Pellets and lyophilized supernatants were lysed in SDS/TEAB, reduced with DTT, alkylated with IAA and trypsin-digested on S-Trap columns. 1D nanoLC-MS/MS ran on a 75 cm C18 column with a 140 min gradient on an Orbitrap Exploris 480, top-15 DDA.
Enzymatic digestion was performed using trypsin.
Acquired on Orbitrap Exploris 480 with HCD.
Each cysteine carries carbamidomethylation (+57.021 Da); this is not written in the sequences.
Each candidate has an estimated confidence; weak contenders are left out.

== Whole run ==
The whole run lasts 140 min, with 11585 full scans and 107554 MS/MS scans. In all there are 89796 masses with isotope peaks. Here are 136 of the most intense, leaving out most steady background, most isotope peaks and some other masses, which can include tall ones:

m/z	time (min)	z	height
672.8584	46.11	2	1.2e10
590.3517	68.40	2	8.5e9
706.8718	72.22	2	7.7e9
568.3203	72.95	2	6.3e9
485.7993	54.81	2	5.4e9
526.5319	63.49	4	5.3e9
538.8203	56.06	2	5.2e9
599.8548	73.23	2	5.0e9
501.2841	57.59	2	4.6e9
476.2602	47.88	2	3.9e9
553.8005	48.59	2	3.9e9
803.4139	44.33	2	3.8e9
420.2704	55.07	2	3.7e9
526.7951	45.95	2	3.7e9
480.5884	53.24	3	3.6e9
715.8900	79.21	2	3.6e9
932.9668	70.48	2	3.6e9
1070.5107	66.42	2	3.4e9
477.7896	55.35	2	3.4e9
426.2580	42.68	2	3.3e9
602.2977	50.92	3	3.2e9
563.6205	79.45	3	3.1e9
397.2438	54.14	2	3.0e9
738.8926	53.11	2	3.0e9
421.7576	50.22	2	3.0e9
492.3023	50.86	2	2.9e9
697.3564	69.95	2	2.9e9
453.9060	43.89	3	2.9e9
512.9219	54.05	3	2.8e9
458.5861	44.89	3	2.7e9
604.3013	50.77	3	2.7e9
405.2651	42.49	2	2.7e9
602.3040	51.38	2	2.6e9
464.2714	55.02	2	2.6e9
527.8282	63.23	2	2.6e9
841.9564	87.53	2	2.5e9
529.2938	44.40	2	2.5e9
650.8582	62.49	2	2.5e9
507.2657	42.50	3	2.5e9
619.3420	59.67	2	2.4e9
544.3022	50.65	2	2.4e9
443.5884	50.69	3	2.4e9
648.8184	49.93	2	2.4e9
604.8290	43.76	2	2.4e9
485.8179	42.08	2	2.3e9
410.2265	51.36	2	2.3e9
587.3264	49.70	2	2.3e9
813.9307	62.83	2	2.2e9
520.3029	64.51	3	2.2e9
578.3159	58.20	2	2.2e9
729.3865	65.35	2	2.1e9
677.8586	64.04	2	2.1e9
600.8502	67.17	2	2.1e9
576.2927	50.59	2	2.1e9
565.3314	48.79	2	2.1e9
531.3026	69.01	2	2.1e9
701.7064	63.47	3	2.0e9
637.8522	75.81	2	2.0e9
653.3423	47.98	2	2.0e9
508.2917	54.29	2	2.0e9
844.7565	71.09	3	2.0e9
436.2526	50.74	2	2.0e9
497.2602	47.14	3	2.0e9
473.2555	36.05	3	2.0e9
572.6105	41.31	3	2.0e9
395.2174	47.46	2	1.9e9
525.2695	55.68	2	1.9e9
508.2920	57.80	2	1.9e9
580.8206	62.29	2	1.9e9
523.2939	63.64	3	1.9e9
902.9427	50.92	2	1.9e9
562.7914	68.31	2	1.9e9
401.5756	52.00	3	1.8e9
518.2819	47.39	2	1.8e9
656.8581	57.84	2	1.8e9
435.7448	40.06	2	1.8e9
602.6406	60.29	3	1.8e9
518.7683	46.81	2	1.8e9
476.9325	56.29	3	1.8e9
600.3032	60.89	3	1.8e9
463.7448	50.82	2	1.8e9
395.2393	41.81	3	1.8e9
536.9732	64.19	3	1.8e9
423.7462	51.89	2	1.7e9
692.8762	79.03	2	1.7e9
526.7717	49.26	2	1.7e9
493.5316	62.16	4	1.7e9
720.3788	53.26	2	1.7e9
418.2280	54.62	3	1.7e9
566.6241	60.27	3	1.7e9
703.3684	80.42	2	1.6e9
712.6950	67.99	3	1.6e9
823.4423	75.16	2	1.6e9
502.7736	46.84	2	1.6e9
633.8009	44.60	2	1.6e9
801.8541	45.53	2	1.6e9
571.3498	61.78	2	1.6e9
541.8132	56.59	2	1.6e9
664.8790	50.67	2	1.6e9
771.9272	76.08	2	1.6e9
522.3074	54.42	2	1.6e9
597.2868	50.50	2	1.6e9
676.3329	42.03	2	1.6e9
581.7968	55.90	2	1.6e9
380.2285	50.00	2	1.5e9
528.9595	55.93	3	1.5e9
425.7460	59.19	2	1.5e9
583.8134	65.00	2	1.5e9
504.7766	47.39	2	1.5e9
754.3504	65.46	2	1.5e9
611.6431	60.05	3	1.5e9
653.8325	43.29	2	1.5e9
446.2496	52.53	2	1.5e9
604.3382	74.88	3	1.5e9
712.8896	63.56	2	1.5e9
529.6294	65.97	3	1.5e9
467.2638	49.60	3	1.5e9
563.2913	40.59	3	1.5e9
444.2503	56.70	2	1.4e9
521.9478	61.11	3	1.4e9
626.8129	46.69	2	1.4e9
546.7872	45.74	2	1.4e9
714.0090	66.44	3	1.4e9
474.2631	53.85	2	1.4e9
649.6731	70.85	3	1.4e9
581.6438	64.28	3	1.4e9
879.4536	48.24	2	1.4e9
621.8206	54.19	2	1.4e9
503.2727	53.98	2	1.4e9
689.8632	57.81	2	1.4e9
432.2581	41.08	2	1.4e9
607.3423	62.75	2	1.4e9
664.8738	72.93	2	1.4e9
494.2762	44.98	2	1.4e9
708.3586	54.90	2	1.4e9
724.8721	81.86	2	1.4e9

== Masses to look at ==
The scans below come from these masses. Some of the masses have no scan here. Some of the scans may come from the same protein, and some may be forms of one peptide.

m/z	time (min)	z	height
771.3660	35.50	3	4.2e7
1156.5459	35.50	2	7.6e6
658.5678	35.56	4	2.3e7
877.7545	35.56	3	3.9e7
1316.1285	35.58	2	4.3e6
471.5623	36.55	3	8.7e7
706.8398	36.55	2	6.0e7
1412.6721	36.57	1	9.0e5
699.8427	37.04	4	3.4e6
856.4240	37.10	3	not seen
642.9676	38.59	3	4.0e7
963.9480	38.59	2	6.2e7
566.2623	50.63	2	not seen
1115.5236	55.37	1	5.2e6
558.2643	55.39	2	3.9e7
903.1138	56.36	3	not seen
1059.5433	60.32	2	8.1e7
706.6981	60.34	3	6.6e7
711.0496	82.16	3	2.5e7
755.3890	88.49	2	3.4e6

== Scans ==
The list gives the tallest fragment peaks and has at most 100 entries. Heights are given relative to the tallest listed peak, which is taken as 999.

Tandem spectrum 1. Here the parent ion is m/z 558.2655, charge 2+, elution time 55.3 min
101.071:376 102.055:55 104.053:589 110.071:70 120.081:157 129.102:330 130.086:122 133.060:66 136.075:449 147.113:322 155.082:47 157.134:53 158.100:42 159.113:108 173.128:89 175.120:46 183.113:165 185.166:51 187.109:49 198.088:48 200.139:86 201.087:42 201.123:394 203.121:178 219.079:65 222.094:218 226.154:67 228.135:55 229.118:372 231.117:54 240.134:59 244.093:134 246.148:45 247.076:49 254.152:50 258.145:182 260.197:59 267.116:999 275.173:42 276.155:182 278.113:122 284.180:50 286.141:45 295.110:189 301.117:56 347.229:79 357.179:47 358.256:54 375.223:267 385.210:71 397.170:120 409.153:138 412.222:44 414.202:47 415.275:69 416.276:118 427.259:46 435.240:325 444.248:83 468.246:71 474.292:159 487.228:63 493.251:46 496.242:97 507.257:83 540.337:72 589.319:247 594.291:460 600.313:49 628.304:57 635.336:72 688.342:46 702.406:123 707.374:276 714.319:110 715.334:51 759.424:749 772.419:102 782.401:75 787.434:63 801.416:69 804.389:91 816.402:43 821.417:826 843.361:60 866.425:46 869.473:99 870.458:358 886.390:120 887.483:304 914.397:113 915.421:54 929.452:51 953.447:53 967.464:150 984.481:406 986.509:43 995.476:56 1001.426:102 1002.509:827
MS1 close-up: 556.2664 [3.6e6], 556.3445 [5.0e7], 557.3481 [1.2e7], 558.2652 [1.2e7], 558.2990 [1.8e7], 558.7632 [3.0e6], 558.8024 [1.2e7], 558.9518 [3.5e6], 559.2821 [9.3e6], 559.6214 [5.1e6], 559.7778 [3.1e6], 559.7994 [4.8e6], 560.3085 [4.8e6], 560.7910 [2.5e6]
Explained peaks:
147.113 → y1+ +K
260.197 → y2+ +L
347.229 → y3+ +S
507.257 → y4+ +C
594.291 → y5+ +S
707.374 → y6+ +I
821.417 → y7+ +N
984.481 → y8+ +Y
295.110 → b2+ +MY
409.153 → b3+ +N
129.102 → y1-H2O+
130.086 → y1-NH3+
804.389 → y7-NH3+
267.116 → a2+
104.053 → M immonium
136.075 → Y immonium
Best candidate: MYNISCSLK 0.99
Protein: Protein translocase subunit SecA (secA, A0AAQ0LVM8, Bacteroides intestinalis)
Looks chimeric with: IDQGIDVVEK, 2+, precursor 558.30. Ions: b2+ 229.118, y2+ 276.155, b3+ 357.179, y3+ 375.223, y4+ 474.292, y5+ 589.319, y6+ 702.406, y7+ 759.424, y8+ 887.483, y9+ 1002.509

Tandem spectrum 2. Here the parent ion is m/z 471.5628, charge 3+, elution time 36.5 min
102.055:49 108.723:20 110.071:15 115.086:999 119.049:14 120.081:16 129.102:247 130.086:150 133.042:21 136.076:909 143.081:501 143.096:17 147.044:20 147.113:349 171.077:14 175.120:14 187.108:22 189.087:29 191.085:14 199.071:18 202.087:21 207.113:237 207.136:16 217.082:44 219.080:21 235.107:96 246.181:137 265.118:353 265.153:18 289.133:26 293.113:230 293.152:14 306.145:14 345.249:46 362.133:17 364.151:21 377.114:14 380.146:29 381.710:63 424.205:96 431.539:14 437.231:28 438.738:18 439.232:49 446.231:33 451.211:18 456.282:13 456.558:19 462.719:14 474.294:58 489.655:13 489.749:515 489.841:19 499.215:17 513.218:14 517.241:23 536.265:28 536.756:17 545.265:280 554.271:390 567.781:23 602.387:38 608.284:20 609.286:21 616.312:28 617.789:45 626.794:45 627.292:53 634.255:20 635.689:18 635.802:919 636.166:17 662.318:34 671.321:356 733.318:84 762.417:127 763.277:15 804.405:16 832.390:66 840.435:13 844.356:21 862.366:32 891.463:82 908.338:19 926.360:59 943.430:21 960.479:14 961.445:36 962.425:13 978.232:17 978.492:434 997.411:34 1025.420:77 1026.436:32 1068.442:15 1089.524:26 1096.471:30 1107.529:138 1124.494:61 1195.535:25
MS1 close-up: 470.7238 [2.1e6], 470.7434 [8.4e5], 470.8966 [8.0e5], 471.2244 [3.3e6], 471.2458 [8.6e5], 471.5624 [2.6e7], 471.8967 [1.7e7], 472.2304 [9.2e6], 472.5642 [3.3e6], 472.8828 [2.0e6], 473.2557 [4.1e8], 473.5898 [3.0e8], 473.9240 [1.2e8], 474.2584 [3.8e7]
Explained peaks:
147.113 → y1+ +K
246.181 → y2+ +V
345.249 → y3+ +V
474.294 → y4+ +E
602.387 → y5+ +K
762.417 → y6+ +C
381.710 → y6++
891.463 → y7+ +E
446.231 → y7++
978.492 → y8+ +S
489.749 → y8++
1107.529 → y9+ +E
554.271 → y9++
635.802 → y10++ +Y
424.205 → y10+++
671.321 → y11++ +A
143.081 → b2+ +AA
306.145 → b3+ +Y
129.102 → y1-H2O+
130.086 → y1-NH3+
456.282 → y4-H2O+
437.231 → y7-H2O++
960.479 → y8-H2O+
1089.524 → y9-H2O+
545.265 → y9-H2O++
626.794 → y10-H2O++
627.292 → y10-NH3++
662.318 → y11-H2O++
115.086 → a2+
189.087 → internal ES-CO
199.071 → internal ES-H2O
207.113 → internal AY-CO
217.082 → internal ES
235.107 → internal AY
265.118 → internal YE-CO
289.133 → internal CK
293.113 → internal YE
362.133 → internal YES-H2O
364.151 → internal AYE
377.114 → internal SEC
380.146 → internal YES
517.241 → internal CKEV
102.055 → E immonium
133.042 → C(cam) immonium
136.076 → Y immonium
Best candidate: AAYESECKEVVK 0.99
Protein: Protein translocase subunit SecA (secA, A0AAQ0LVM8, Bacteroides intestinalis)

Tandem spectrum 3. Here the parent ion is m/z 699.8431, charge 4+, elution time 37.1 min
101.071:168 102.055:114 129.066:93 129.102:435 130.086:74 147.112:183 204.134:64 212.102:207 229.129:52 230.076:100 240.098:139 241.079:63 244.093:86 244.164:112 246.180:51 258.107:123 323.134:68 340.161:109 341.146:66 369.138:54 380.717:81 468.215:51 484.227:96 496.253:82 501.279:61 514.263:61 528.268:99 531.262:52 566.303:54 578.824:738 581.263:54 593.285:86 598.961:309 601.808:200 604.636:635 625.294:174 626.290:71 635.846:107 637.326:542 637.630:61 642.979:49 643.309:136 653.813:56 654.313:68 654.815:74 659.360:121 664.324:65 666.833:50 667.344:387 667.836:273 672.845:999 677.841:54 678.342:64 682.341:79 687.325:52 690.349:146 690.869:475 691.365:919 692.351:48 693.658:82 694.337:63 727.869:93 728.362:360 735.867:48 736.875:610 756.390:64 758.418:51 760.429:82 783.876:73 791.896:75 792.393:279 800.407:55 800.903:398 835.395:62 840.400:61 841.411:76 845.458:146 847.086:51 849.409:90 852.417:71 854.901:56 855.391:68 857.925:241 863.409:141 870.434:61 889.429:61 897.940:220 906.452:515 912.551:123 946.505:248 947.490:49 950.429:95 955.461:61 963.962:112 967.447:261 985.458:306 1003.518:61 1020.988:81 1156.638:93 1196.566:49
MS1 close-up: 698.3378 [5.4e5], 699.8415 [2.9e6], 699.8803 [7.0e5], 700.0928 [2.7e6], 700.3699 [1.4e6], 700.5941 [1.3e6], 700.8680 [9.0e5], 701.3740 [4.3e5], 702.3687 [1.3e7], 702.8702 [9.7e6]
Explained peaks:
147.112 → y1+ +K
246.180 → y2+ +V
760.429 → y6+
380.717 → y6++
1003.518 → y8+ +QD
601.808 → y10++ +AQ
637.326 → y11++ +A
672.845 → y12++ +A
736.875 → y13++ +Q
800.903 → y14++ +Q
857.925 → y15++ +N
906.452 → y16++ +P
604.636 → y16+++
963.962 → y17++ +D
642.979 → y17+++
1020.988 → y18++ +N
847.086 → y22+++
258.107 → b2+ +EQ
514.263 → b4+ +KQ
643.309 → b5+ +E
756.390 → b6+ +L
870.434 → b7+ +N
985.458 → b8+ +D
129.102 → y1-H2O+
130.086 → y1-NH3+
727.869 → y13-H2O++
728.362 → y13-NH3++
791.896 → y14-H2O++
792.393 → y14-NH3++
849.409 → y15-NH3++
897.940 → y16-NH3++
240.098 → b2-H2O+
241.079 → b2-NH3+
496.253 → b4-H2O+
625.294 → b5-H2O+
852.417 → b7-H2O+
967.447 → b8-H2O+
484.227 → b8-H2O++
102.055 → a1+
212.102 → internal PN
230.076 → internal ND
340.161 → internal PNQ
468.215 → internal PNQQ
101.071 → Q immonium
Best candidate: EQKQELNDPNQQAAAQQDTREQVK 0.99
Protein: Protein translocase subunit SecA (secA, A0AAQ0LVM8, Bacteroides intestinalis)
Looks chimeric with: ENPITSVKNQNR, 2+, precursor 700.37. Ions: b2+ 244.093, b3+ 341.146, y4+ 531.262, y5+ 659.360, y7+ 845.458, y8+ 946.505, y10+ 1156.638

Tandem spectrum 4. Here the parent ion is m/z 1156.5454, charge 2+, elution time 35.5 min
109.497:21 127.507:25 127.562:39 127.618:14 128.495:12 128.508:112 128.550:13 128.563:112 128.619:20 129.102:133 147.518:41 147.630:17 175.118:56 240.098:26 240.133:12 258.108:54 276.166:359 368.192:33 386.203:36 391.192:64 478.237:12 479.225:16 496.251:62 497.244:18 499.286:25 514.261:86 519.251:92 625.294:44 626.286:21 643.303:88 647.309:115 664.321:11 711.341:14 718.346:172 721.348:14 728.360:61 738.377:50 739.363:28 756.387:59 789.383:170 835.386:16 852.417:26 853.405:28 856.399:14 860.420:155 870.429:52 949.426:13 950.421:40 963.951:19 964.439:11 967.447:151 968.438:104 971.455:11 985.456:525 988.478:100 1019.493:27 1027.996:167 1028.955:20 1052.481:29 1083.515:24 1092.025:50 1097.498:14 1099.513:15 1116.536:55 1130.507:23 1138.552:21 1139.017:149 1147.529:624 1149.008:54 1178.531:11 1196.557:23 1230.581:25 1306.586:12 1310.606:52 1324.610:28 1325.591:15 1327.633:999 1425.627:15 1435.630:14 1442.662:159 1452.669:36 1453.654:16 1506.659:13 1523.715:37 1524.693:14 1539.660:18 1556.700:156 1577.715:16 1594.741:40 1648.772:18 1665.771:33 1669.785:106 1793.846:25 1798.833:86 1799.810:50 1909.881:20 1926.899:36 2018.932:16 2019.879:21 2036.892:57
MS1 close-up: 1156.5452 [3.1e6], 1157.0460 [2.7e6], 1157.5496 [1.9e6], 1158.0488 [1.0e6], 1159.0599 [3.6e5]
Compared with scan 3, this peptide measures about 484.27 Da lighter. Recurring here: scan 3's b2+, b4+, b5+, b6+, b7+ and b8+. Moved by the same mass, divided by the ion's charge: scan 3's y6+ to 276.166 (y2+ here), y8+ to 519.251 (y4+ here), y16++ to 664.321 (y12++ here).
Explained peaks:
175.118 → y1+ +R
276.166 → y2+ +T
391.192 → y3+ +D
519.251 → y4+ +Q
647.309 → y5+ +Q
718.346 → y6+ +A
789.383 → y7+ +A
860.420 → y8+ +A
988.478 → y9+ +Q
1116.536 → y10+ +Q
1230.581 → y11+ +N
1327.633 → y12+ +P
664.321 → y12++
1442.662 → y13+ +D
1556.700 → y14+ +N
1669.785 → y15+ +L
1798.833 → y16+ +E
1926.899 → y17+ +Q
963.951 → y17++
1027.996 → y18++ +K
1092.025 → y19++ +Q
258.108 → b2+ +EQ
386.203 → b3+ +K
514.261 → b4+ +Q
643.303 → b5+ +E
756.387 → b6+ +L
870.429 → b7+ +N
985.456 → b8+ +D
1196.557 → b10+ +PN
1324.610 → b11+ +Q
1452.669 → b12+ +Q
1523.715 → b13+ +A
1594.741 → b14+ +A
1665.771 → b15+ +A
1793.846 → b16+ +Q
971.455 → y9-NH3+
1099.513 → y10-NH3+
1310.606 → y12-NH3+
1425.627 → y13-NH3+
1083.515 → y19-NH3++
240.098 → b2-H2O+
368.192 → b3-H2O+
496.251 → b4-H2O+
625.294 → b5-H2O+
738.377 → b6-H2O+
739.363 → b6-NH3+
852.417 → b7-H2O+
853.405 → b7-NH3+
967.447 → b8-H2O+
968.438 → b8-NH3+
1178.531 → b10-H2O+
1435.630 → b12-NH3+
1577.715 → b14-NH3+
2019.879 → b18-NH3+
1147.529 → precursor-H2O++
499.286 → internal KQEL
Best candidate: EQKQELNDPNQQAAAQQDTR 0.99
Protein: Protein translocase subunit SecA (secA, A0AAQ0LVM8, Bacteroides intestinalis)

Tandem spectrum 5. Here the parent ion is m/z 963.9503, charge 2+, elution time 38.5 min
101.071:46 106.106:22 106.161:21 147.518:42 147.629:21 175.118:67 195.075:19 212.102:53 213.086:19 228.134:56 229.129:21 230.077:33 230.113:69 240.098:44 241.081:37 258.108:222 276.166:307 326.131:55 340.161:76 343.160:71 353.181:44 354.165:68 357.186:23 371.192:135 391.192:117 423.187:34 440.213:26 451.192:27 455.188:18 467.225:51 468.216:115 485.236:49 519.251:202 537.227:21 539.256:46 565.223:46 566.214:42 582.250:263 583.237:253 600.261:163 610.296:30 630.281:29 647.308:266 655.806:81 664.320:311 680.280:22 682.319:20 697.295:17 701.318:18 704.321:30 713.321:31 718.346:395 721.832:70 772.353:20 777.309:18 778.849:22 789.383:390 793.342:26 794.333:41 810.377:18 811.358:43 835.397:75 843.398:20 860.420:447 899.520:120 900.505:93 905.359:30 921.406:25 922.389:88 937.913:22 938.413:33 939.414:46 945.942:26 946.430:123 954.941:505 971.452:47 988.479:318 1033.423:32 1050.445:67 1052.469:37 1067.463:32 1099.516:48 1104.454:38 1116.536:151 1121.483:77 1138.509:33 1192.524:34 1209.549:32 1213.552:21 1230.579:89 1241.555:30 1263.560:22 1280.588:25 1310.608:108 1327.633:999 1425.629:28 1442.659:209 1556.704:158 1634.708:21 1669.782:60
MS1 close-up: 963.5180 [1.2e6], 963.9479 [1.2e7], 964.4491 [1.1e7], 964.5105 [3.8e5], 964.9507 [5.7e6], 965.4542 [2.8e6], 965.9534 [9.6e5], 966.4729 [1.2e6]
Compared with scan 4, the neutral mass is about 385.19 Da lighter. Shared peaks include that scan's y9+, y10+, y11+, y12+, y12++, y13+, y14+ and y15+. Shifted by that mass: that scan's b5+ to 258.108 (b2+ here), b6+ to 371.192 (b3+ here), b7+ to 485.236 (b4+ here), b8+ to 600.261 (b5+ here), b10+ to 811.358 (b7+ here).
Explained peaks:
175.118 → y1+ +R
276.166 → y2+ +T
391.192 → y3+ +D
519.251 → y4+ +Q
647.308 → y5+ +Q
718.346 → y6+ +A
789.383 → y7+ +A
860.420 → y8+ +A
988.479 → y9+ +Q
1116.536 → y10+ +Q
1230.579 → y11+ +N
1327.633 → y12+ +P
664.320 → y12++
1442.659 → y13+ +D
721.832 → y13++
1556.704 → y14+ +N
778.849 → y14++
1669.782 → y15+ +L
835.397 → y15++
258.108 → b2+ +QE
371.192 → b3+ +L
485.236 → b4+ +N
600.261 → b5+ +D
811.358 → b7+ +PN
939.414 → b8+ +Q
1067.463 → b9+ +Q
1138.509 → b10+ +A
1209.549 → b11+ +A
1280.588 → b12+ +A
630.281 → y5-NH3+
701.318 → y6-NH3+
772.353 → y7-NH3+
843.398 → y8-NH3+
971.452 → y9-NH3+
1099.516 → y10-NH3+
1213.552 → y11-NH3+
1310.608 → y12-NH3+
655.806 → y12-NH3++
1425.629 → y13-NH3+
713.321 → y13-NH3++
240.098 → b2-H2O+
241.081 → b2-NH3+
353.181 → b3-H2O+
354.165 → b3-NH3+
467.225 → b4-H2O+
582.250 → b5-H2O+
583.237 → b5-NH3+
680.280 → b6-NH3+
793.342 → b7-H2O+
794.333 → b7-NH3+
921.406 → b8-H2O+
922.389 → b8-NH3+
1050.445 → b9-NH3+
1121.483 → b10-NH3+
1192.524 → b11-NH3+
1263.560 → b12-NH3+
1634.708 → b15-NH3+
101.071 → a1+
230.113 → a2+
954.941 → precursor-H2O++
212.102 → internal PN
213.086 → internal DP
228.134 → internal LN
230.077 → internal ND
340.161 → internal PNQ
343.160 → internal LND
440.213 → internal LNDP
455.188 → internal DPNQ
468.216 → internal PNQQ
539.256 → internal PNQQA
610.296 → internal PNQQAA
Best candidate: QELNDPNQQAAAQQDTR 0.99
Protein: Protein translocase subunit SecA (secA, A0AAQ0LVM8, Bacteroides intestinalis)

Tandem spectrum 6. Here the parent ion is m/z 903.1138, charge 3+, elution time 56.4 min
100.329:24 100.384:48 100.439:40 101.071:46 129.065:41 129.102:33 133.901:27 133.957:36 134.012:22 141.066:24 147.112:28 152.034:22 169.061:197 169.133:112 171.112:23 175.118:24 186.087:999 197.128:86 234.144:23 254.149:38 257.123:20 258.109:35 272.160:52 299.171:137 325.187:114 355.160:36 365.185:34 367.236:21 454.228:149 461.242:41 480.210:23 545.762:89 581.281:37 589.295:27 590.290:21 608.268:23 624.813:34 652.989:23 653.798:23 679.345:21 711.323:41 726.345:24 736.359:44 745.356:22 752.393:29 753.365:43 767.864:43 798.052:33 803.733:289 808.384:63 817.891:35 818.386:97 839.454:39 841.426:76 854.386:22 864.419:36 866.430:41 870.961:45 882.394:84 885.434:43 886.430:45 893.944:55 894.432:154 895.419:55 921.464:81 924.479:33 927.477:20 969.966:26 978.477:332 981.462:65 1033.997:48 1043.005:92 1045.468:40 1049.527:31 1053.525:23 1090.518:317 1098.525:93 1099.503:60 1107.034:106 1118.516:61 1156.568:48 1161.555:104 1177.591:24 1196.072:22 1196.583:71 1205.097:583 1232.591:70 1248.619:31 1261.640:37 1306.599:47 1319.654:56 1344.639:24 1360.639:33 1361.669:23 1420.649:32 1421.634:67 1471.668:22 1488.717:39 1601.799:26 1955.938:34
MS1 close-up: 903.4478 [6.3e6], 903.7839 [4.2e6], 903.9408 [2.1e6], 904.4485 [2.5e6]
Explained peaks:
147.112 → y1+ +K
234.144 → y2+ +S
365.185 → y3+ +M
480.210 → y4+ +D
608.268 → y5+ +Q
736.359 → y6+ +K
864.419 → y7+ +Q
1090.518 → y9+ +PE
545.762 → y9++
1161.555 → y10+ +A
581.281 → y10++
1232.591 → y11+ +A
1360.639 → y12+ +Q
1488.717 → y13+ +Q
1601.799 → y14+ +I
1955.938 → y17+ +PQE
978.477 → y17++
1043.005 → y18++ +E
1107.034 → y19++ +Q
1156.568 → y20++ +V
1205.097 → y21++ +P
803.733 → y21+++
1261.640 → y22++ +I
841.426 → y22+++
186.087 → b2+ +GQ
299.171 → b3+ +I
752.393 → b7+
129.102 → y1-H2O+
1471.668 → y13-NH3+
969.966 → y17-NH3++
1033.997 → y18-H2O++
1098.525 → y19-NH3++
1196.072 → y21-H2O++
1196.583 → y21-NH3++
169.061 → b2-NH3+
169.133 → internal PV-CO
197.128 → internal PV
257.123 → internal QQ
258.109 → internal QE
325.187 → internal PVQ
355.160 → internal QEP
454.228 → internal PVQE
726.345 → internal PEQKQD
101.071 → Q immonium
Best candidate: GQIPVQEPQEIQQAAPEQKQDMSK 0.99
Protein: Protein translocase subunit SecA (secA, A0AAQ0LVM8, Bacteroides intestinalis)

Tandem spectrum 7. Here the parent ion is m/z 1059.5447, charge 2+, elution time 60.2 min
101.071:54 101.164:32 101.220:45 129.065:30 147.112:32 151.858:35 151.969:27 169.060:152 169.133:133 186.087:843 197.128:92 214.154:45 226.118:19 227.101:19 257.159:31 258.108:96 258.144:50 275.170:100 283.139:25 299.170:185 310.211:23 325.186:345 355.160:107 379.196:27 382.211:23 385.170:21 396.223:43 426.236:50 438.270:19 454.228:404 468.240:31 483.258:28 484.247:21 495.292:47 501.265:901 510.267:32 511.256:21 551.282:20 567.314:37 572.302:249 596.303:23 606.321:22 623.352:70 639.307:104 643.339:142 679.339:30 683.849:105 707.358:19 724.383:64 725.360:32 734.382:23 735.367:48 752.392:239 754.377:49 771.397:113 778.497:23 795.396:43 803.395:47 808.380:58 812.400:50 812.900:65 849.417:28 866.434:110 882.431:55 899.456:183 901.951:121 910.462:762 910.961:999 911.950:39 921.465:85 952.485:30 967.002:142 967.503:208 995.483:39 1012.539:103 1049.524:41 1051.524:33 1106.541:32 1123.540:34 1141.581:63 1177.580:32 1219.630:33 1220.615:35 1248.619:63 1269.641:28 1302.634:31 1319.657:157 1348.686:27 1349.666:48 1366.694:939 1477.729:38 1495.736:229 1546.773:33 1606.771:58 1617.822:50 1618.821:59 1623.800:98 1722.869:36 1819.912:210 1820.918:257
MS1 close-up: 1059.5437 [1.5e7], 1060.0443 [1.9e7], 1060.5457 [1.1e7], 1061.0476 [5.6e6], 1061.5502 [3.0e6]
Relative to scan 6, the neutral mass is about 589.24 Da lighter. The peaks in common include scan 6's b2+, b3+, b7+ and y1+. Moved by the same mass: that scan's y7+ to 275.170 (y2+ here), y9+ to 501.265 (y4+ here), y10+ to 572.302 (y5+ here), y11+ to 643.339 (y6+ here), y12+ to 771.397 (y7+ here).
Explained peaks:
147.112 → y1+ +K
275.170 → y2+ +Q
501.265 → y4+ +PE
572.302 → y5+ +A
643.339 → y6+ +A
771.397 → y7+ +Q
899.456 → y8+ +Q
1012.539 → y9+ +I
1141.581 → y10+ +E
1269.641 → y11+ +Q
1366.694 → y12+ +P
683.849 → y12++
1495.736 → y13+ +E
1623.800 → y14+ +Q
812.400 → y14++
1722.869 → y15+ +V
1819.912 → y16+ +P
910.462 → y16++
967.002 → y17++ +I
186.087 → b2+ +GQ
299.170 → b3+ +I
396.223 → b4+ +P
495.292 → b5+ +V
623.352 → b6+ +Q
752.392 → b7+ +E
1106.541 → b10+ +PQE
1219.630 → b11+ +I
1546.773 → b14+ +QQA
1617.822 → b15+ +A
257.159 → y2-H2O+
258.144 → y2-NH3+
483.258 → y4-H2O+
754.377 → y7-NH3+
882.431 → y8-NH3+
1348.686 → y12-H2O+
1349.666 → y12-NH3+
1477.729 → y13-H2O+
1606.771 → y14-NH3+
803.395 → y14-H2O++
901.951 → y16-NH3++
169.060 → b2-NH3+
379.196 → b4-NH3+
606.321 → b6-NH3+
734.382 → b7-H2O+
735.367 → b7-NH3+
169.133 → internal PV-CO
197.128 → internal PV
226.118 → internal PQ
227.101 → internal EP
258.108 → internal QE
310.211 → internal IPV
325.186 → internal PVQ
355.160 → internal QEP
438.270 → internal QIPV
454.228 → internal PVQE
551.282 → internal PVQEP
596.303 → internal PQEIQ
679.339 → internal PVQEPQ
101.071 → Q immonium
812.900 → y14++ isotope
910.961 → y16++ isotope
967.503 → y17++ isotope
1618.821 → b15+ isotope
1820.918 → y16+ isotope
Best candidate: GQIPVQEPQEIQQAAPEQK 0.99
Protein: Protein translocase subunit SecA (secA, A0AAQ0LVM8, Bacteroides intestinalis)

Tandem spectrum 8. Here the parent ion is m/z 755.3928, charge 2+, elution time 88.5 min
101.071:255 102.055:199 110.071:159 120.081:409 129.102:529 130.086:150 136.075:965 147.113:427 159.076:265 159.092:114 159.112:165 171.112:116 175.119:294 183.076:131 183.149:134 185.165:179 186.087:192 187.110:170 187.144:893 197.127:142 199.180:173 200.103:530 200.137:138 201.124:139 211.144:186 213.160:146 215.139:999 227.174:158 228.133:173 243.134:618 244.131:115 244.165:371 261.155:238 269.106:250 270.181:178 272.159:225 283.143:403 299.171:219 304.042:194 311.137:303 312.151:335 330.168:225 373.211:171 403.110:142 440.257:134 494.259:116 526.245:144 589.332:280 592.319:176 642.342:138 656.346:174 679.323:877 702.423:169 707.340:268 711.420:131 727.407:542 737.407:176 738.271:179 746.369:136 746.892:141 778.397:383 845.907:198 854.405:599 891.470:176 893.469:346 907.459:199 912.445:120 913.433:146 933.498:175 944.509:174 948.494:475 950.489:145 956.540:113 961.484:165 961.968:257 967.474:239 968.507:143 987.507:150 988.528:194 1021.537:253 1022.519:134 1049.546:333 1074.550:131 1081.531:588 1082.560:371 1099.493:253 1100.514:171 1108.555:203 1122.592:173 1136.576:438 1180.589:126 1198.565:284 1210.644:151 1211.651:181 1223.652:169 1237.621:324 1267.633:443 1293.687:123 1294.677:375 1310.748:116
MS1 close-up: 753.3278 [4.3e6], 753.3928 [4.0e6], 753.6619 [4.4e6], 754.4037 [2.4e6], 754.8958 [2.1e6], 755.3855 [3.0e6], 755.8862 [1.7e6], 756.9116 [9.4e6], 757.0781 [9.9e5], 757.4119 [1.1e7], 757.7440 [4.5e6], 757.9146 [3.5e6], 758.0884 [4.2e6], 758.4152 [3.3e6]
Explained peaks:
147.113 → y1+ +K
261.155 → y2+ +N
592.319 → y5+ +TMV
707.340 → y6+ +D
854.405 → y7+ +F
1081.531 → y9+ +NL
1180.589 → y10+ +V
1267.633 → y11+ +S
243.134 → b2+ +LE
330.168 → b3+ +S
129.102 → y1-H2O+
130.086 → y1-NH3+
244.131 → y2-NH3+
312.151 → b3-H2O+
526.245 → b5-NH3+
215.139 → a2+
746.369 → precursor-H2O++
102.055 → E immonium
120.081 → F immonium
Best candidate: LESVNLFDTMVNK 0.90
Protein: Protein translocase subunit SecA (secA, A0AAQ0LVM8, Bacteroides intestinalis)

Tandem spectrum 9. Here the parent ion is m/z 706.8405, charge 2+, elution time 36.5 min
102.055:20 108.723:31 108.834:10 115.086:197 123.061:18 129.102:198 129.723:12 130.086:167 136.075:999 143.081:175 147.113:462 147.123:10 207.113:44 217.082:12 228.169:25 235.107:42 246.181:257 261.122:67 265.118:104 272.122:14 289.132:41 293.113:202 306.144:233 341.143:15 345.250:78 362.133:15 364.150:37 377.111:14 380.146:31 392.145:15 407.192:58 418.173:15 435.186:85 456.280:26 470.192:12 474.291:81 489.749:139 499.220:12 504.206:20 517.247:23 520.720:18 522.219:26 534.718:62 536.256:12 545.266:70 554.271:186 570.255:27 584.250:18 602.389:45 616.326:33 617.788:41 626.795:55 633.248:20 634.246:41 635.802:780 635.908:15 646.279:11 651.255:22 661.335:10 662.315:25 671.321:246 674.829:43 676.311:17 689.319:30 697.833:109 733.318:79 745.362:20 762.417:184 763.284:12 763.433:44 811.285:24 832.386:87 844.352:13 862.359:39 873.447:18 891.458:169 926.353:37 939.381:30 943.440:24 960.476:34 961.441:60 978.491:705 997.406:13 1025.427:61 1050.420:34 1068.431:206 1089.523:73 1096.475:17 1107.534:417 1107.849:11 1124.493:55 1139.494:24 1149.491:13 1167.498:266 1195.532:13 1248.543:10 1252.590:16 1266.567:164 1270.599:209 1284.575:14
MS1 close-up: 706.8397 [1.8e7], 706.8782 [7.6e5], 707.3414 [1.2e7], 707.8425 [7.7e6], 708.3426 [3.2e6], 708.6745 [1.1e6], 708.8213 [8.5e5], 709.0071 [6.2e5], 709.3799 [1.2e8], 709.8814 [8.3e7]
Same neutral mass as scan 2, at another charge and at about the same time. The peaks in common include scan 2's y6+, y7+, y8+, y8++, y9+, y9++, y10++ and y11++.
Explained peaks:
147.113 → y1+ +K
246.181 → y2+ +V
345.250 → y3+ +V
474.291 → y4+ +E
602.389 → y5+ +K
762.417 → y6+ +C
891.458 → y7+ +E
978.491 → y8+ +S
489.749 → y8++
1107.534 → y9+ +E
554.271 → y9++
1270.599 → y10+ +Y
635.802 → y10++
671.321 → y11++ +A
143.081 → b2+ +AA
306.144 → b3+ +Y
435.186 → b4+ +E
522.219 → b5+ +S
651.255 → b6+ +E
811.285 → b7+ +C
939.381 → b8+ +K
470.192 → b8++
1068.431 → b9+ +E
534.718 → b9++
1167.498 → b10+ +V
584.250 → b10++
1266.567 → b11+ +V
129.102 → y1-H2O+
130.086 → y1-NH3+
228.169 → y2-H2O+
456.280 → y4-H2O+
873.447 → y7-H2O+
960.476 → y8-H2O+
1089.523 → y9-H2O+
545.266 → y9-H2O++
1252.590 → y10-H2O+
626.795 → y10-H2O++
662.315 → y11-H2O++
504.206 → b5-H2O+
633.248 → b6-H2O+
1050.420 → b9-H2O+
1149.491 → b10-H2O+
1248.543 → b11-H2O+
115.086 → a2+
407.192 → a4+
1139.494 → a10+
697.833 → precursor-H2O++
207.113 → internal AY-CO
217.082 → internal ES
235.107 → internal AY
265.118 → internal YE-CO
289.132 → internal CK
293.113 → internal YE
362.133 → internal YES-H2O
364.150 → internal AYE
377.111 → internal SEC
380.146 → internal YES
418.173 → internal ECK
517.247 → internal CKEV
102.055 → E immonium
136.075 → Y immonium
Best candidate: AAYESECKEVVK 0.99
Protein: Protein translocase subunit SecA (secA, A0AAQ0LVM8, Bacteroides intestinalis)

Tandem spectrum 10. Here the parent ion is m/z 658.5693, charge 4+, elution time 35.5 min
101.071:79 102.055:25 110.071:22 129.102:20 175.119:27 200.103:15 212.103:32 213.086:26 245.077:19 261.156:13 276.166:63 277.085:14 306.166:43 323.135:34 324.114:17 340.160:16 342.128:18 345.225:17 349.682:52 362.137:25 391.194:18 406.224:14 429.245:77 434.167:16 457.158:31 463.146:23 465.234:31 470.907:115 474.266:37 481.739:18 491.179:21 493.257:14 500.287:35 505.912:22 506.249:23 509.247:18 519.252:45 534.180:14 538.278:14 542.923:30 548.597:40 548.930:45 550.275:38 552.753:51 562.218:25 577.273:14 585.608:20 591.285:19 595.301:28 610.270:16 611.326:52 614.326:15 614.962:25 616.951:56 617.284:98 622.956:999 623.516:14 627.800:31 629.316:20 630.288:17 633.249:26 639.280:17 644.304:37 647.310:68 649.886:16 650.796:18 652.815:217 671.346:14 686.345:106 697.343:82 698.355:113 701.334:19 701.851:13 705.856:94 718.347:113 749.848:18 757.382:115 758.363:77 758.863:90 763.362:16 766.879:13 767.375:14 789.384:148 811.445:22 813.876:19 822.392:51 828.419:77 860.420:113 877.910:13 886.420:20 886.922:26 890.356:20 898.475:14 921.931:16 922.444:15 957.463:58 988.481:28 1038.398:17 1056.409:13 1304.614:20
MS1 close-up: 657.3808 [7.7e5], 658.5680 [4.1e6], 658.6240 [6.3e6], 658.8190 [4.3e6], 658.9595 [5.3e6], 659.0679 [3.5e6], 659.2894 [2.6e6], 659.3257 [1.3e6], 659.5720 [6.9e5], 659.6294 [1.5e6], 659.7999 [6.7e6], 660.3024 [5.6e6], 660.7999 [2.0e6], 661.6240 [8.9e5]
Relative to scan 4, the neutral mass is about 319.17 Da heavier. Recurring here: scan 4's y2+, y3+, y4+, y5+, y6+, y7+, y8+ and y9+. Shifted by that mass: that scan's b2+ to 577.273 (b4+ here), b8+ to 1304.614 (b10+ here).
Explained peaks:
175.119 → y1+ +R
276.166 → y2+ +T
391.194 → y3+ +D
519.252 → y4+ +Q
647.310 → y5+ +Q
718.347 → y6+ +A
789.384 → y7+ +A
860.420 → y8+ +A
988.481 → y9+ +Q
577.273 → b4+
481.739 → b7++ +KQE
538.278 → b8++ +L
595.301 → b9++ +N
1304.614 → b10+ +D
652.815 → b10++
758.363 → b12++ +PN
505.912 → b12+++
822.392 → b13++ +Q
548.597 → b13+++
886.420 → b14++ +Q
591.285 → b14+++
921.931 → b15++ +A
614.962 → b15+++
957.463 → b16++ +A
630.288 → y5-NH3+
644.304 → b10-NH3++
749.848 → b12-NH3++
813.876 → b13-NH3++
877.910 → b14-NH3++
340.160 → internal PNQ
101.071 → Q immonium
102.055 → E immonium
506.249 → b12+++ isotope
548.930 → b13+++ isotope
758.863 → b12++ isotope
886.922 → b14++ isotope
Best candidate: YREQKQELNDPNQQAAAQQDTR 0.99
Protein: Protein translocase subunit SecA (secA, A0AAQ0LVM8, Bacteroides intestinalis)

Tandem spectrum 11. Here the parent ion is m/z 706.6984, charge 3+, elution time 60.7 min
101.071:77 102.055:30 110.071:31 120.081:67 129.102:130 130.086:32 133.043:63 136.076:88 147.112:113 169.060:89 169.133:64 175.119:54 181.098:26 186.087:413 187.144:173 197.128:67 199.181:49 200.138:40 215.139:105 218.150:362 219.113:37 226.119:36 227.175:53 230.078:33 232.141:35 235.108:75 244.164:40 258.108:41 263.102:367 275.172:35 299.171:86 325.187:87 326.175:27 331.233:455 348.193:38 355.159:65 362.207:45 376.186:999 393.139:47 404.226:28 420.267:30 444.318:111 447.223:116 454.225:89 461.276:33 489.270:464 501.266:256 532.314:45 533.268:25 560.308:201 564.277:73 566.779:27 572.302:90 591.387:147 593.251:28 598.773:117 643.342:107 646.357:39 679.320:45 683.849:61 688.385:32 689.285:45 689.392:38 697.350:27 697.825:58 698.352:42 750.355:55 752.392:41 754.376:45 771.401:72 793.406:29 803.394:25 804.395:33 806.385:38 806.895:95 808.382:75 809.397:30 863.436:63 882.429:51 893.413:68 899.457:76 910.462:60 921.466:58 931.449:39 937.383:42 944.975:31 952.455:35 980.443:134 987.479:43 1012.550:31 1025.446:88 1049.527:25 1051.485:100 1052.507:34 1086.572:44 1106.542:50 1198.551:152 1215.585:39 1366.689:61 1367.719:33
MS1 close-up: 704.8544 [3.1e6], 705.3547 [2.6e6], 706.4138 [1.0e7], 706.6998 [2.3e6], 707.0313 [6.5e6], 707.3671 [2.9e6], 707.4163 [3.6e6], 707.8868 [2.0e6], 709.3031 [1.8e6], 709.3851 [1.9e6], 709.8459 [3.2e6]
Same neutral mass as scan 7, in a different charge state and at about the same time. The peaks in common include scan 7's y4+, y5+, y6+, y7+, y8+, y12+, y12++ and y16++.
Explained peaks:
147.112 → y1+ +K
275.172 → y2+ +Q
501.266 → y4+ +PE
572.302 → y5+ +A
643.342 → y6+ +A
771.401 → y7+ +Q
899.457 → y8+ +Q
1366.689 → y12+
683.849 → y12++
910.462 → y16++
186.087 → b2+ +GQ
299.171 → b3+ +I
752.392 → b7+
1106.542 → b10+ +PQE
129.102 → y1-H2O+
130.086 → y1-NH3+
754.376 → y7-NH3+
882.429 → y8-NH3+
803.394 → y14-H2O++
169.060 → b2-NH3+
325.187 → internal PVQ
355.159 → internal QEP
454.225 → internal PVQE
101.071 → Q immonium
102.055 → E immonium
Best candidate: GQIPVQEPQEIQQAAPEQK 0.99
Protein: Protein translocase subunit SecA (secA, A0AAQ0LVM8, Bacteroides intestinalis)

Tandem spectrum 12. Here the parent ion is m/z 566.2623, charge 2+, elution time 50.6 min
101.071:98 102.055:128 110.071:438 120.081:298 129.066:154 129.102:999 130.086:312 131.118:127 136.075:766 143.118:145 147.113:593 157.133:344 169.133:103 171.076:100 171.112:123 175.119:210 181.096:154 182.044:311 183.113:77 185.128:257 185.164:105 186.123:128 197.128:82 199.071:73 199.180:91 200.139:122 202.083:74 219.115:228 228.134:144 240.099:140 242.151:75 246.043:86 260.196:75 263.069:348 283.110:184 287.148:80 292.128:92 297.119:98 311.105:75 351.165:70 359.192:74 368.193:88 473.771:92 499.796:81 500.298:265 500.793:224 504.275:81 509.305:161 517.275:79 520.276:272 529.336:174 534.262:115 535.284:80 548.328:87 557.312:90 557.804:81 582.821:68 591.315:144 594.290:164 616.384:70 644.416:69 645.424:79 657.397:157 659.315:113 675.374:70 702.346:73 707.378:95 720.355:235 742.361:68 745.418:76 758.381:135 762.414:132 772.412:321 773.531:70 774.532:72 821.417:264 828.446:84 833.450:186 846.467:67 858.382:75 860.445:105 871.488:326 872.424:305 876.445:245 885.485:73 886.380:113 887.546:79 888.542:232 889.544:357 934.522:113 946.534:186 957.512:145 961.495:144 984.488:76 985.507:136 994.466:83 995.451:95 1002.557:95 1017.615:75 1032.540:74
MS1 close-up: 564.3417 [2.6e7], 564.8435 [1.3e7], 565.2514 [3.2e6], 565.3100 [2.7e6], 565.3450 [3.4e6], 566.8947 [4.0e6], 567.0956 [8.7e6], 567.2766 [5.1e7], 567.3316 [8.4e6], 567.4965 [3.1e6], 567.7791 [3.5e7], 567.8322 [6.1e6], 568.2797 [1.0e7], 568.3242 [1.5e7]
Against scan 1, the neutral mass is about 15.99 Da heavier. Recurring here: that scan's y1+, y2+, y5+, y6+, y7+ and y8+. Shifted by that mass: that scan's b2+ to 311.105.
Explained peaks:
147.113 → y1+ +K
260.196 → y2+ +L
594.290 → y5+ +SCS
707.378 → y6+ +I
821.417 → y7+ +N
984.488 → y8+ +Y
311.105 → b2+ +M(+15.99)Y
129.102 → y1-H2O+
130.086 → y1-NH3+
283.110 → a2+
534.262 → precursor-CH4SO++
136.075 → Y immonium
Best candidate: M(+15.99)YNISCSLK 0.99
Protein: Protein translocase subunit SecA (secA, A0AAQ0LVM8, Bacteroides intestinalis)
Looks chimeric with: AILAFQKPDK, 2+, precursor 565.83. Ions: b2+ 185.128, y3+ 359.192, y6+ 762.414, y7+ 833.450, y8+ 946.534

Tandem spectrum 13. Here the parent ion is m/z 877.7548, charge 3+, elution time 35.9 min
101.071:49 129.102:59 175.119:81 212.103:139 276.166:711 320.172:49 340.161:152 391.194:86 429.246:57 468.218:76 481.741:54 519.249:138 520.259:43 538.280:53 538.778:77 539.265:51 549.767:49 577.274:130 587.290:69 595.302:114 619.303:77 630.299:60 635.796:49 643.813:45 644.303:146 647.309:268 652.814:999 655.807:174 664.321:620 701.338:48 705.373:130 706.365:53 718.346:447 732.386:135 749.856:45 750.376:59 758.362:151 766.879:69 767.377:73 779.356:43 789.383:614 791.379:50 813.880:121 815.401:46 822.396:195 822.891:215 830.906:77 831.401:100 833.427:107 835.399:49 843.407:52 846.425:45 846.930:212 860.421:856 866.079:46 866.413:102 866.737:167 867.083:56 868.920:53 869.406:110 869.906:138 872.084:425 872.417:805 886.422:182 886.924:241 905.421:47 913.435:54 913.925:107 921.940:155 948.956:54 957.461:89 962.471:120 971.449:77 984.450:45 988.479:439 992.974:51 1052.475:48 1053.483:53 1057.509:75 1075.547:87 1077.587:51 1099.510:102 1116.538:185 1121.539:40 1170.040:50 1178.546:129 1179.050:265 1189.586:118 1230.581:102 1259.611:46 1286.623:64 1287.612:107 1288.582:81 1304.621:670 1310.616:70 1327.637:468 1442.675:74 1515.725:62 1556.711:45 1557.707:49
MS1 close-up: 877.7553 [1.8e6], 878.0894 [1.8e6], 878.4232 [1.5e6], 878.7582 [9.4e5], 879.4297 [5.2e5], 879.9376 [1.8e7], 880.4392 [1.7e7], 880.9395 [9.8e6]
The same neutral mass as scan 10, at another charge and at about the same time. Recurring here: that scan's y2+, y3+, y4+, y5+, y6+, y7+, y8+ and y9+.
Explained peaks:
175.119 → y1+ +R
276.166 → y2+ +T
391.194 → y3+ +D
519.249 → y4+ +Q
647.309 → y5+ +Q
718.346 → y6+ +A
789.383 → y7+ +A
860.421 → y8+ +A
988.479 → y9+ +Q
1116.538 → y10+ +Q
1230.581 → y11+ +N
1327.637 → y12+ +P
664.321 → y12++
1442.675 → y13+ +D
1556.711 → y14+ +N
835.399 → y15++ +L
320.172 → b2+ +YR
577.274 → b4+ +EQ
705.373 → b5+ +K
833.427 → b6+ +Q
962.471 → b7+ +E
481.741 → b7++
1075.547 → b8+ +L
538.280 → b8++
1189.586 → b9+ +N
595.302 → b9++
1304.621 → b10+ +D
652.814 → b10++
701.338 → b11++ +P
1515.725 → b12+ +N
758.362 → b12++
822.396 → b13++ +Q
886.422 → b14++ +Q
921.940 → b15++ +A
957.461 → b16++ +A
992.974 → b17++ +A
1178.546 → b20++ +QQD
971.449 → y9-NH3+
1099.510 → y10-NH3+
549.767 → y10-H2O++
1310.616 → y12-NH3+
655.807 → y12-NH3++
1286.623 → b10-H2O+
1287.612 → b10-NH3+
643.813 → b10-H2O++
644.303 → b10-NH3++
749.856 → b12-NH3++
813.880 → b13-NH3++
913.435 → b15-NH3++
948.956 → b16-NH3++
984.450 → b17-NH3++
1170.040 → b20-NH3++
872.084 → precursor-NH3+++
212.103 → internal PN
340.161 → internal PNQ
468.218 → internal PNQQ
101.071 → Q immonium
822.891 → b13++ isotope
872.417 → precursor-NH3+++ isotope
886.924 → b14++ isotope
1179.050 → b20++ isotope
1557.707 → y14+ isotope
Best candidate: YREQKQELNDPNQQAAAQQDTR 0.99
Protein: Protein translocase subunit SecA (secA, A0AAQ0LVM8, Bacteroides intestinalis)

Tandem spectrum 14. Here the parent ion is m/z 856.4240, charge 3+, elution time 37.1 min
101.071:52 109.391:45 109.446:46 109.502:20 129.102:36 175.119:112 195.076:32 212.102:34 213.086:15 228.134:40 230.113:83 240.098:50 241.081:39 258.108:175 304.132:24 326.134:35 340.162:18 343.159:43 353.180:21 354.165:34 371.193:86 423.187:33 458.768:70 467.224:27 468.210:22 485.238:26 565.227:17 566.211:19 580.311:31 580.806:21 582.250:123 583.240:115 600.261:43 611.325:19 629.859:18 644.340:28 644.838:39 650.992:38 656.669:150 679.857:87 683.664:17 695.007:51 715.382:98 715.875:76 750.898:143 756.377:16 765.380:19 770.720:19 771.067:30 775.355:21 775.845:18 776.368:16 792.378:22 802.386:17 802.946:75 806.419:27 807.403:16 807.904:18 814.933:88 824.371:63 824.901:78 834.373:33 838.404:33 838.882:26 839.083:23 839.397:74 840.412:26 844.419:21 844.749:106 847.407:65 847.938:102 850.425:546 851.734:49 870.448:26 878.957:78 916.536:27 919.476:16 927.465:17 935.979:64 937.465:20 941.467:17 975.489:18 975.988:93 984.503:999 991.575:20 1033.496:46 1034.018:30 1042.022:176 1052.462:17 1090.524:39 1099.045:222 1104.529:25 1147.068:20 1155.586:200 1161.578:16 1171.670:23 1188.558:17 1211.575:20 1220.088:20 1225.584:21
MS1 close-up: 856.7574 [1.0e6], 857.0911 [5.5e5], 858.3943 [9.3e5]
Against scan 5, this peptide measures about 640.36 Da heavier. Shared peaks include scan 5's b2+, b3+, b4+, b5+ and y1+. Shifted by that mass, divided by the ion's charge: scan 5's y2+ to 916.536 (y7+ here), y12++ to 984.503 (y17++ here), y13++ to 1042.022 (y18++ here), y14++ to 1099.045 (y19++ here), y15++ to 1155.586 (y20++ here).
Explained peaks:
175.119 → y1+ +R
916.536 → y7+
458.768 → y7++
580.311 → y9++ +QD
644.340 → y10++ +Q
679.857 → y11++ +A
715.382 → y12++ +A
750.898 → y13++ +A
814.933 → y14++ +Q
878.957 → y15++ +Q
935.979 → y16++ +N
984.503 → y17++ +P
1042.022 → y18++ +D
1099.045 → y19++ +N
1155.586 → y20++ +L
770.720 → y20+++
1220.088 → y21++ +E
258.108 → b2+ +QE
371.193 → b3+ +L
485.238 → b4+ +N
600.261 → b5+ +D
806.419 → y14-NH3++
870.448 → y15-NH3++
927.465 → y16-NH3++
975.489 → y17-H2O++
975.988 → y17-NH3++
1033.496 → y18-NH3++
1090.524 → y19-NH3++
1147.068 → y20-NH3++
1211.575 → y21-NH3++
240.098 → b2-H2O+
241.081 → b2-NH3+
353.180 → b3-H2O+
354.165 → b3-NH3+
467.224 → b4-H2O+
468.210 → b4-NH3+
582.250 → b5-H2O+
583.240 → b5-NH3+
1188.558 → b21-NH3++
101.071 → a1+
230.113 → a2+
850.425 → precursor-H2O+++
212.102 → internal PN
213.086 → internal DP
228.134 → internal LN
340.162 → internal PNQ
343.159 → internal LND
644.838 → y10++ isotope
Best candidate: QELNDPNQQAAAQQDTREQVKR 0.99
Protein: Protein translocase subunit SecA (secA, A0AAQ0LVM8, Bacteroides intestinalis)

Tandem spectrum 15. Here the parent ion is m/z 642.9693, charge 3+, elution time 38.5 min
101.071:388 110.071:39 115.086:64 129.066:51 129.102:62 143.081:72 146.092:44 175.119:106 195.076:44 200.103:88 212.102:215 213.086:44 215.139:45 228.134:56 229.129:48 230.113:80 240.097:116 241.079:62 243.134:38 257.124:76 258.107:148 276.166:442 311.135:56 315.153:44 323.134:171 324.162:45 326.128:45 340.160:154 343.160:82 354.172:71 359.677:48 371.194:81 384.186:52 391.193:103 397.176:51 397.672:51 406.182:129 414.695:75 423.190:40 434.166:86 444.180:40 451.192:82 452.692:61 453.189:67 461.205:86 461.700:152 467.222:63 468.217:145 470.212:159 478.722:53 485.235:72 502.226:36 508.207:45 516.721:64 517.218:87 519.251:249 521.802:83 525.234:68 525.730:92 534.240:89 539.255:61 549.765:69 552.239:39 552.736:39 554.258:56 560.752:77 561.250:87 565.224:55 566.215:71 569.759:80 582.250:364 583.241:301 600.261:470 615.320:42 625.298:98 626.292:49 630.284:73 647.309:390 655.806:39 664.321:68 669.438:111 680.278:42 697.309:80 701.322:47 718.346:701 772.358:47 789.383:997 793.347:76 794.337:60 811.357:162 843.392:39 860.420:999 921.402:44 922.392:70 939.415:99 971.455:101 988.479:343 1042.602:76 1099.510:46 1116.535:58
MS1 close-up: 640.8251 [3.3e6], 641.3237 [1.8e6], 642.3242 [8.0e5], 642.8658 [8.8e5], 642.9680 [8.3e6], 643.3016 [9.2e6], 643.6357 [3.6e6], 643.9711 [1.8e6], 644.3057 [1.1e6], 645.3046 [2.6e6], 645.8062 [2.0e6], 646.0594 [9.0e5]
The same neutral mass as scan 5, in a different charge state and at about the same time. The peaks in common include that scan's y4+, y5+, y6+, y7+, y8+, y9+, y10+ and y12++.
Explained peaks:
175.119 → y1+ +R
276.166 → y2+ +T
391.193 → y3+ +D
519.251 → y4+ +Q
647.309 → y5+ +Q
324.162 → y5++
718.346 → y6+ +A
359.677 → y6++
789.383 → y7+ +A
860.420 → y8+ +A
988.479 → y9+ +Q
1116.535 → y10+ +Q
664.321 → y12++ +PN
258.107 → b2+ +QE
371.194 → b3+ +L
485.235 → b4+ +N
600.261 → b5+ +D
697.309 → b6+ +P
811.357 → b7+ +N
939.415 → b8+ +Q
502.226 → y4-NH3+
630.284 → y5-NH3+
315.153 → y5-H2O++
701.322 → y6-NH3+
772.358 → y7-NH3+
843.392 → y8-NH3+
971.455 → y9-NH3+
1099.510 → y10-NH3+
549.765 → y10-H2O++
655.806 → y12-NH3++
240.097 → b2-H2O+
241.079 → b2-NH3+
467.222 → b4-H2O+
582.250 → b5-H2O+
793.347 → b7-H2O+
794.337 → b7-NH3+
921.402 → b8-H2O+
922.392 → b8-NH3+
101.071 → a1+
230.113 → a2+
115.086 → internal AA-CO
143.081 → internal AA
200.103 → internal QA
212.102 → internal PN
213.086 → internal DP
215.139 → internal EL-CO
228.134 → internal LN
229.129 → internal QQ-CO
243.134 → internal EL
257.124 → internal QQ
340.160 → internal PNQ
343.160 → internal LND
468.217 → internal PNQQ
539.255 → internal PNQQA
Best candidate: QELNDPNQQAAAQQDTR 0.99
Protein: Protein translocase subunit SecA (secA, A0AAQ0LVM8, Bacteroides intestinalis)

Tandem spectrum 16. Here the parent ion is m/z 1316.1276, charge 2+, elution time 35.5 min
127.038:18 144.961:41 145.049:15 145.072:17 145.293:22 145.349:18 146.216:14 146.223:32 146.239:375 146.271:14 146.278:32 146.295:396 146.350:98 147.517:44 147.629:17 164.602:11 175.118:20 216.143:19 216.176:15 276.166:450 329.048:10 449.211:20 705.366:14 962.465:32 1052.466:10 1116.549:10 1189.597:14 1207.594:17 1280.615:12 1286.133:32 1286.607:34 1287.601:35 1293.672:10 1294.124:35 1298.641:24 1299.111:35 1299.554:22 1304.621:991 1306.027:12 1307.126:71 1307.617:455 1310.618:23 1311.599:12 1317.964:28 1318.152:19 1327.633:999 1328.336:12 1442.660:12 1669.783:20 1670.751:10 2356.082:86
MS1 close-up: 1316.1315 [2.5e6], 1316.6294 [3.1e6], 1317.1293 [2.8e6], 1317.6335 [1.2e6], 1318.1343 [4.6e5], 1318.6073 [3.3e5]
The same neutral mass as scan 13, in a different charge state and at about the same time. Shared peaks include that scan's b5+, b7+, b9+, b10+, y1+, y2+, y12+ and y13+.
Explained peaks:
175.118 → y1+ +R
276.166 → y2+ +T
1327.633 → y12+
1442.660 → y13+ +D
1669.783 → y15+ +LN
449.211 → b3+ +YRE
705.366 → b5+ +QK
962.465 → b7+ +QE
1189.597 → b9+ +LN
1304.621 → b10+ +D
2356.082 → b20+
1286.607 → b10-H2O+
1287.601 → b10-NH3+
1307.126 → precursor-H2O++
1307.617 → precursor-NH3++
Best candidate: YREQKQELNDPNQQAAAQQDTR 0.90
Protein: Protein translocase subunit SecA (secA, A0AAQ0LVM8, Bacteroides intestinalis)

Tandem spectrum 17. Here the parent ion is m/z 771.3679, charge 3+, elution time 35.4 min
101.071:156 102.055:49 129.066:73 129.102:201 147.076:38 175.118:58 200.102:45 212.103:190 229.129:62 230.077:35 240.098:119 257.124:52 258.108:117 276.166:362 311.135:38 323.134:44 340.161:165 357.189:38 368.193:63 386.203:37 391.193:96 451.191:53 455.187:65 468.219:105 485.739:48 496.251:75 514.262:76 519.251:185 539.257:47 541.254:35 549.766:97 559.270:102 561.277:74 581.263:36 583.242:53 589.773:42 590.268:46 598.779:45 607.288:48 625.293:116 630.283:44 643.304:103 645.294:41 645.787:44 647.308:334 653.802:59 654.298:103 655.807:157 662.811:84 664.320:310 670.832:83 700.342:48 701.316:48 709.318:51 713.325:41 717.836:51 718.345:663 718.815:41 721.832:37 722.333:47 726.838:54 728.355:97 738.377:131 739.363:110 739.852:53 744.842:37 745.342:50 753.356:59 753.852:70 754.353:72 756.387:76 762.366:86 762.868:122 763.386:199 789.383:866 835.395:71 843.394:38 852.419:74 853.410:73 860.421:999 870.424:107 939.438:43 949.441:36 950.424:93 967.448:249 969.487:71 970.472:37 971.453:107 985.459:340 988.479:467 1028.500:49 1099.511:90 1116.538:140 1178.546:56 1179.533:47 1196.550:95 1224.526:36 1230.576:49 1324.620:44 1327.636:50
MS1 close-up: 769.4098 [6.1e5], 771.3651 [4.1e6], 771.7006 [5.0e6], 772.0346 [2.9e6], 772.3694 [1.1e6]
The same neutral mass as scan 4, in a different charge state and at about the same time. Recurring here: scan 4's y6+, y7+, y8+, y9+, y10+, y11+, y12+ and y12++.
Explained peaks:
175.118 → y1+ +R
276.166 → y2+ +T
391.193 → y3+ +D
519.251 → y4+ +Q
647.308 → y5+ +Q
718.345 → y6+ +A
789.383 → y7+ +A
860.421 → y8+ +A
988.479 → y9+ +Q
1116.538 → y10+ +Q
1230.576 → y11+ +N
1327.636 → y12+ +P
664.320 → y12++
721.832 → y13++ +D
835.395 → y15++ +LN
728.355 → y19+++
258.108 → b2+ +EQ
386.203 → b3+ +K
514.262 → b4+ +Q
643.304 → b5+ +E
756.387 → b6+ +L
870.424 → b7+ +N
985.459 → b8+ +D
1196.550 → b10+ +PN
598.779 → b10++
1324.620 → b11+ +Q
662.811 → b11++
726.838 → b12++ +Q
630.283 → y5-NH3+
700.342 → y6-H2O+
701.316 → y6-NH3+
843.394 → y8-NH3+
970.472 → y9-H2O+
971.453 → y9-NH3+
485.739 → y9-H2O++
1099.511 → y10-NH3+
549.766 → y10-H2O++
655.807 → y12-NH3++
713.325 → y13-NH3++
240.098 → b2-H2O+
368.193 → b3-H2O+
496.251 → b4-H2O+
625.293 → b5-H2O+
738.377 → b6-H2O+
739.363 → b6-NH3+
852.419 → b7-H2O+
853.410 → b7-NH3+
967.448 → b8-H2O+
1178.546 → b10-H2O+
1179.533 → b10-NH3+
589.773 → b10-H2O++
590.268 → b10-NH3++
653.802 → b11-H2O++
654.298 → b11-NH3++
717.836 → b12-H2O++
753.356 → b13-H2O++
102.055 → a1+
200.102 → internal QA
212.103 → internal PN
229.129 → internal QQ-CO
230.077 → internal ND
257.124 → internal QQ
340.161 → internal PNQ
455.187 → internal DPNQ
468.219 → internal PNQQ
539.257 → internal PNQQA
101.071 → Q immonium
722.333 → y13++ isotope
753.852 → b13-H2O++ isotope
754.353 → b13-H2O++ 2nd isotope
Best candidate: EQKQELNDPNQQAAAQQDTR 0.99
Protein: Protein translocase subunit SecA (secA, A0AAQ0LVM8, Bacteroides intestinalis)

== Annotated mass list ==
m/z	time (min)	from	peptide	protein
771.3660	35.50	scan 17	EQKQELNDPNQQAAAQQDTR	secA
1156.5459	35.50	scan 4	EQKQELNDPNQQAAAQQDTR	secA
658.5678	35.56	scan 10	YREQKQELNDPNQQAAAQQDTR	secA
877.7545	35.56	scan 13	YREQKQELNDPNQQAAAQQDTR	secA
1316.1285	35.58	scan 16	YREQKQELNDPNQQAAAQQDTR	secA
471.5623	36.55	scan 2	AAYESECKEVVK	secA
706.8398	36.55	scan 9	AAYESECKEVVK	secA
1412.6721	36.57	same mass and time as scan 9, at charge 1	AAYESECKEVVK	secA
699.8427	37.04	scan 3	EQKQELNDPNQQAAAQQDTREQVK	secA
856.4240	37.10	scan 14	QELNDPNQQAAAQQDTREQVKR	secA
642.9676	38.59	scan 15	QELNDPNQQAAAQQDTR	secA
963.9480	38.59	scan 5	QELNDPNQQAAAQQDTR	secA
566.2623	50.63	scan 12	M(+15.99)YNISCSLK	secA
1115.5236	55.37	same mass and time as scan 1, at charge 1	MYNISCSLK	secA
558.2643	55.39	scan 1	MYNISCSLK	secA
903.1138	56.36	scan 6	GQIPVQEPQEIQQAAPEQKQDMSK	secA
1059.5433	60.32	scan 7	GQIPVQEPQEIQQAAPEQK	secA
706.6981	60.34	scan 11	GQIPVQEPQEIQQAAPEQK	secA
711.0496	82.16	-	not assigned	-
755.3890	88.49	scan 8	LESVNLFDTMVNK	secA

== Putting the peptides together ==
- Scans 1, 2, 3, 4, 5, 6, 7, 8, 9, 10, 11, 12, 13, 14, 15, 16 and 17: 10 peptides of Protein translocase subunit SecA (secA, A0AAQ0LVM8, Bacteroides intestinalis). These scans cover residues 928-948, 993-1005 and 1017-1067 of its 1098 residues.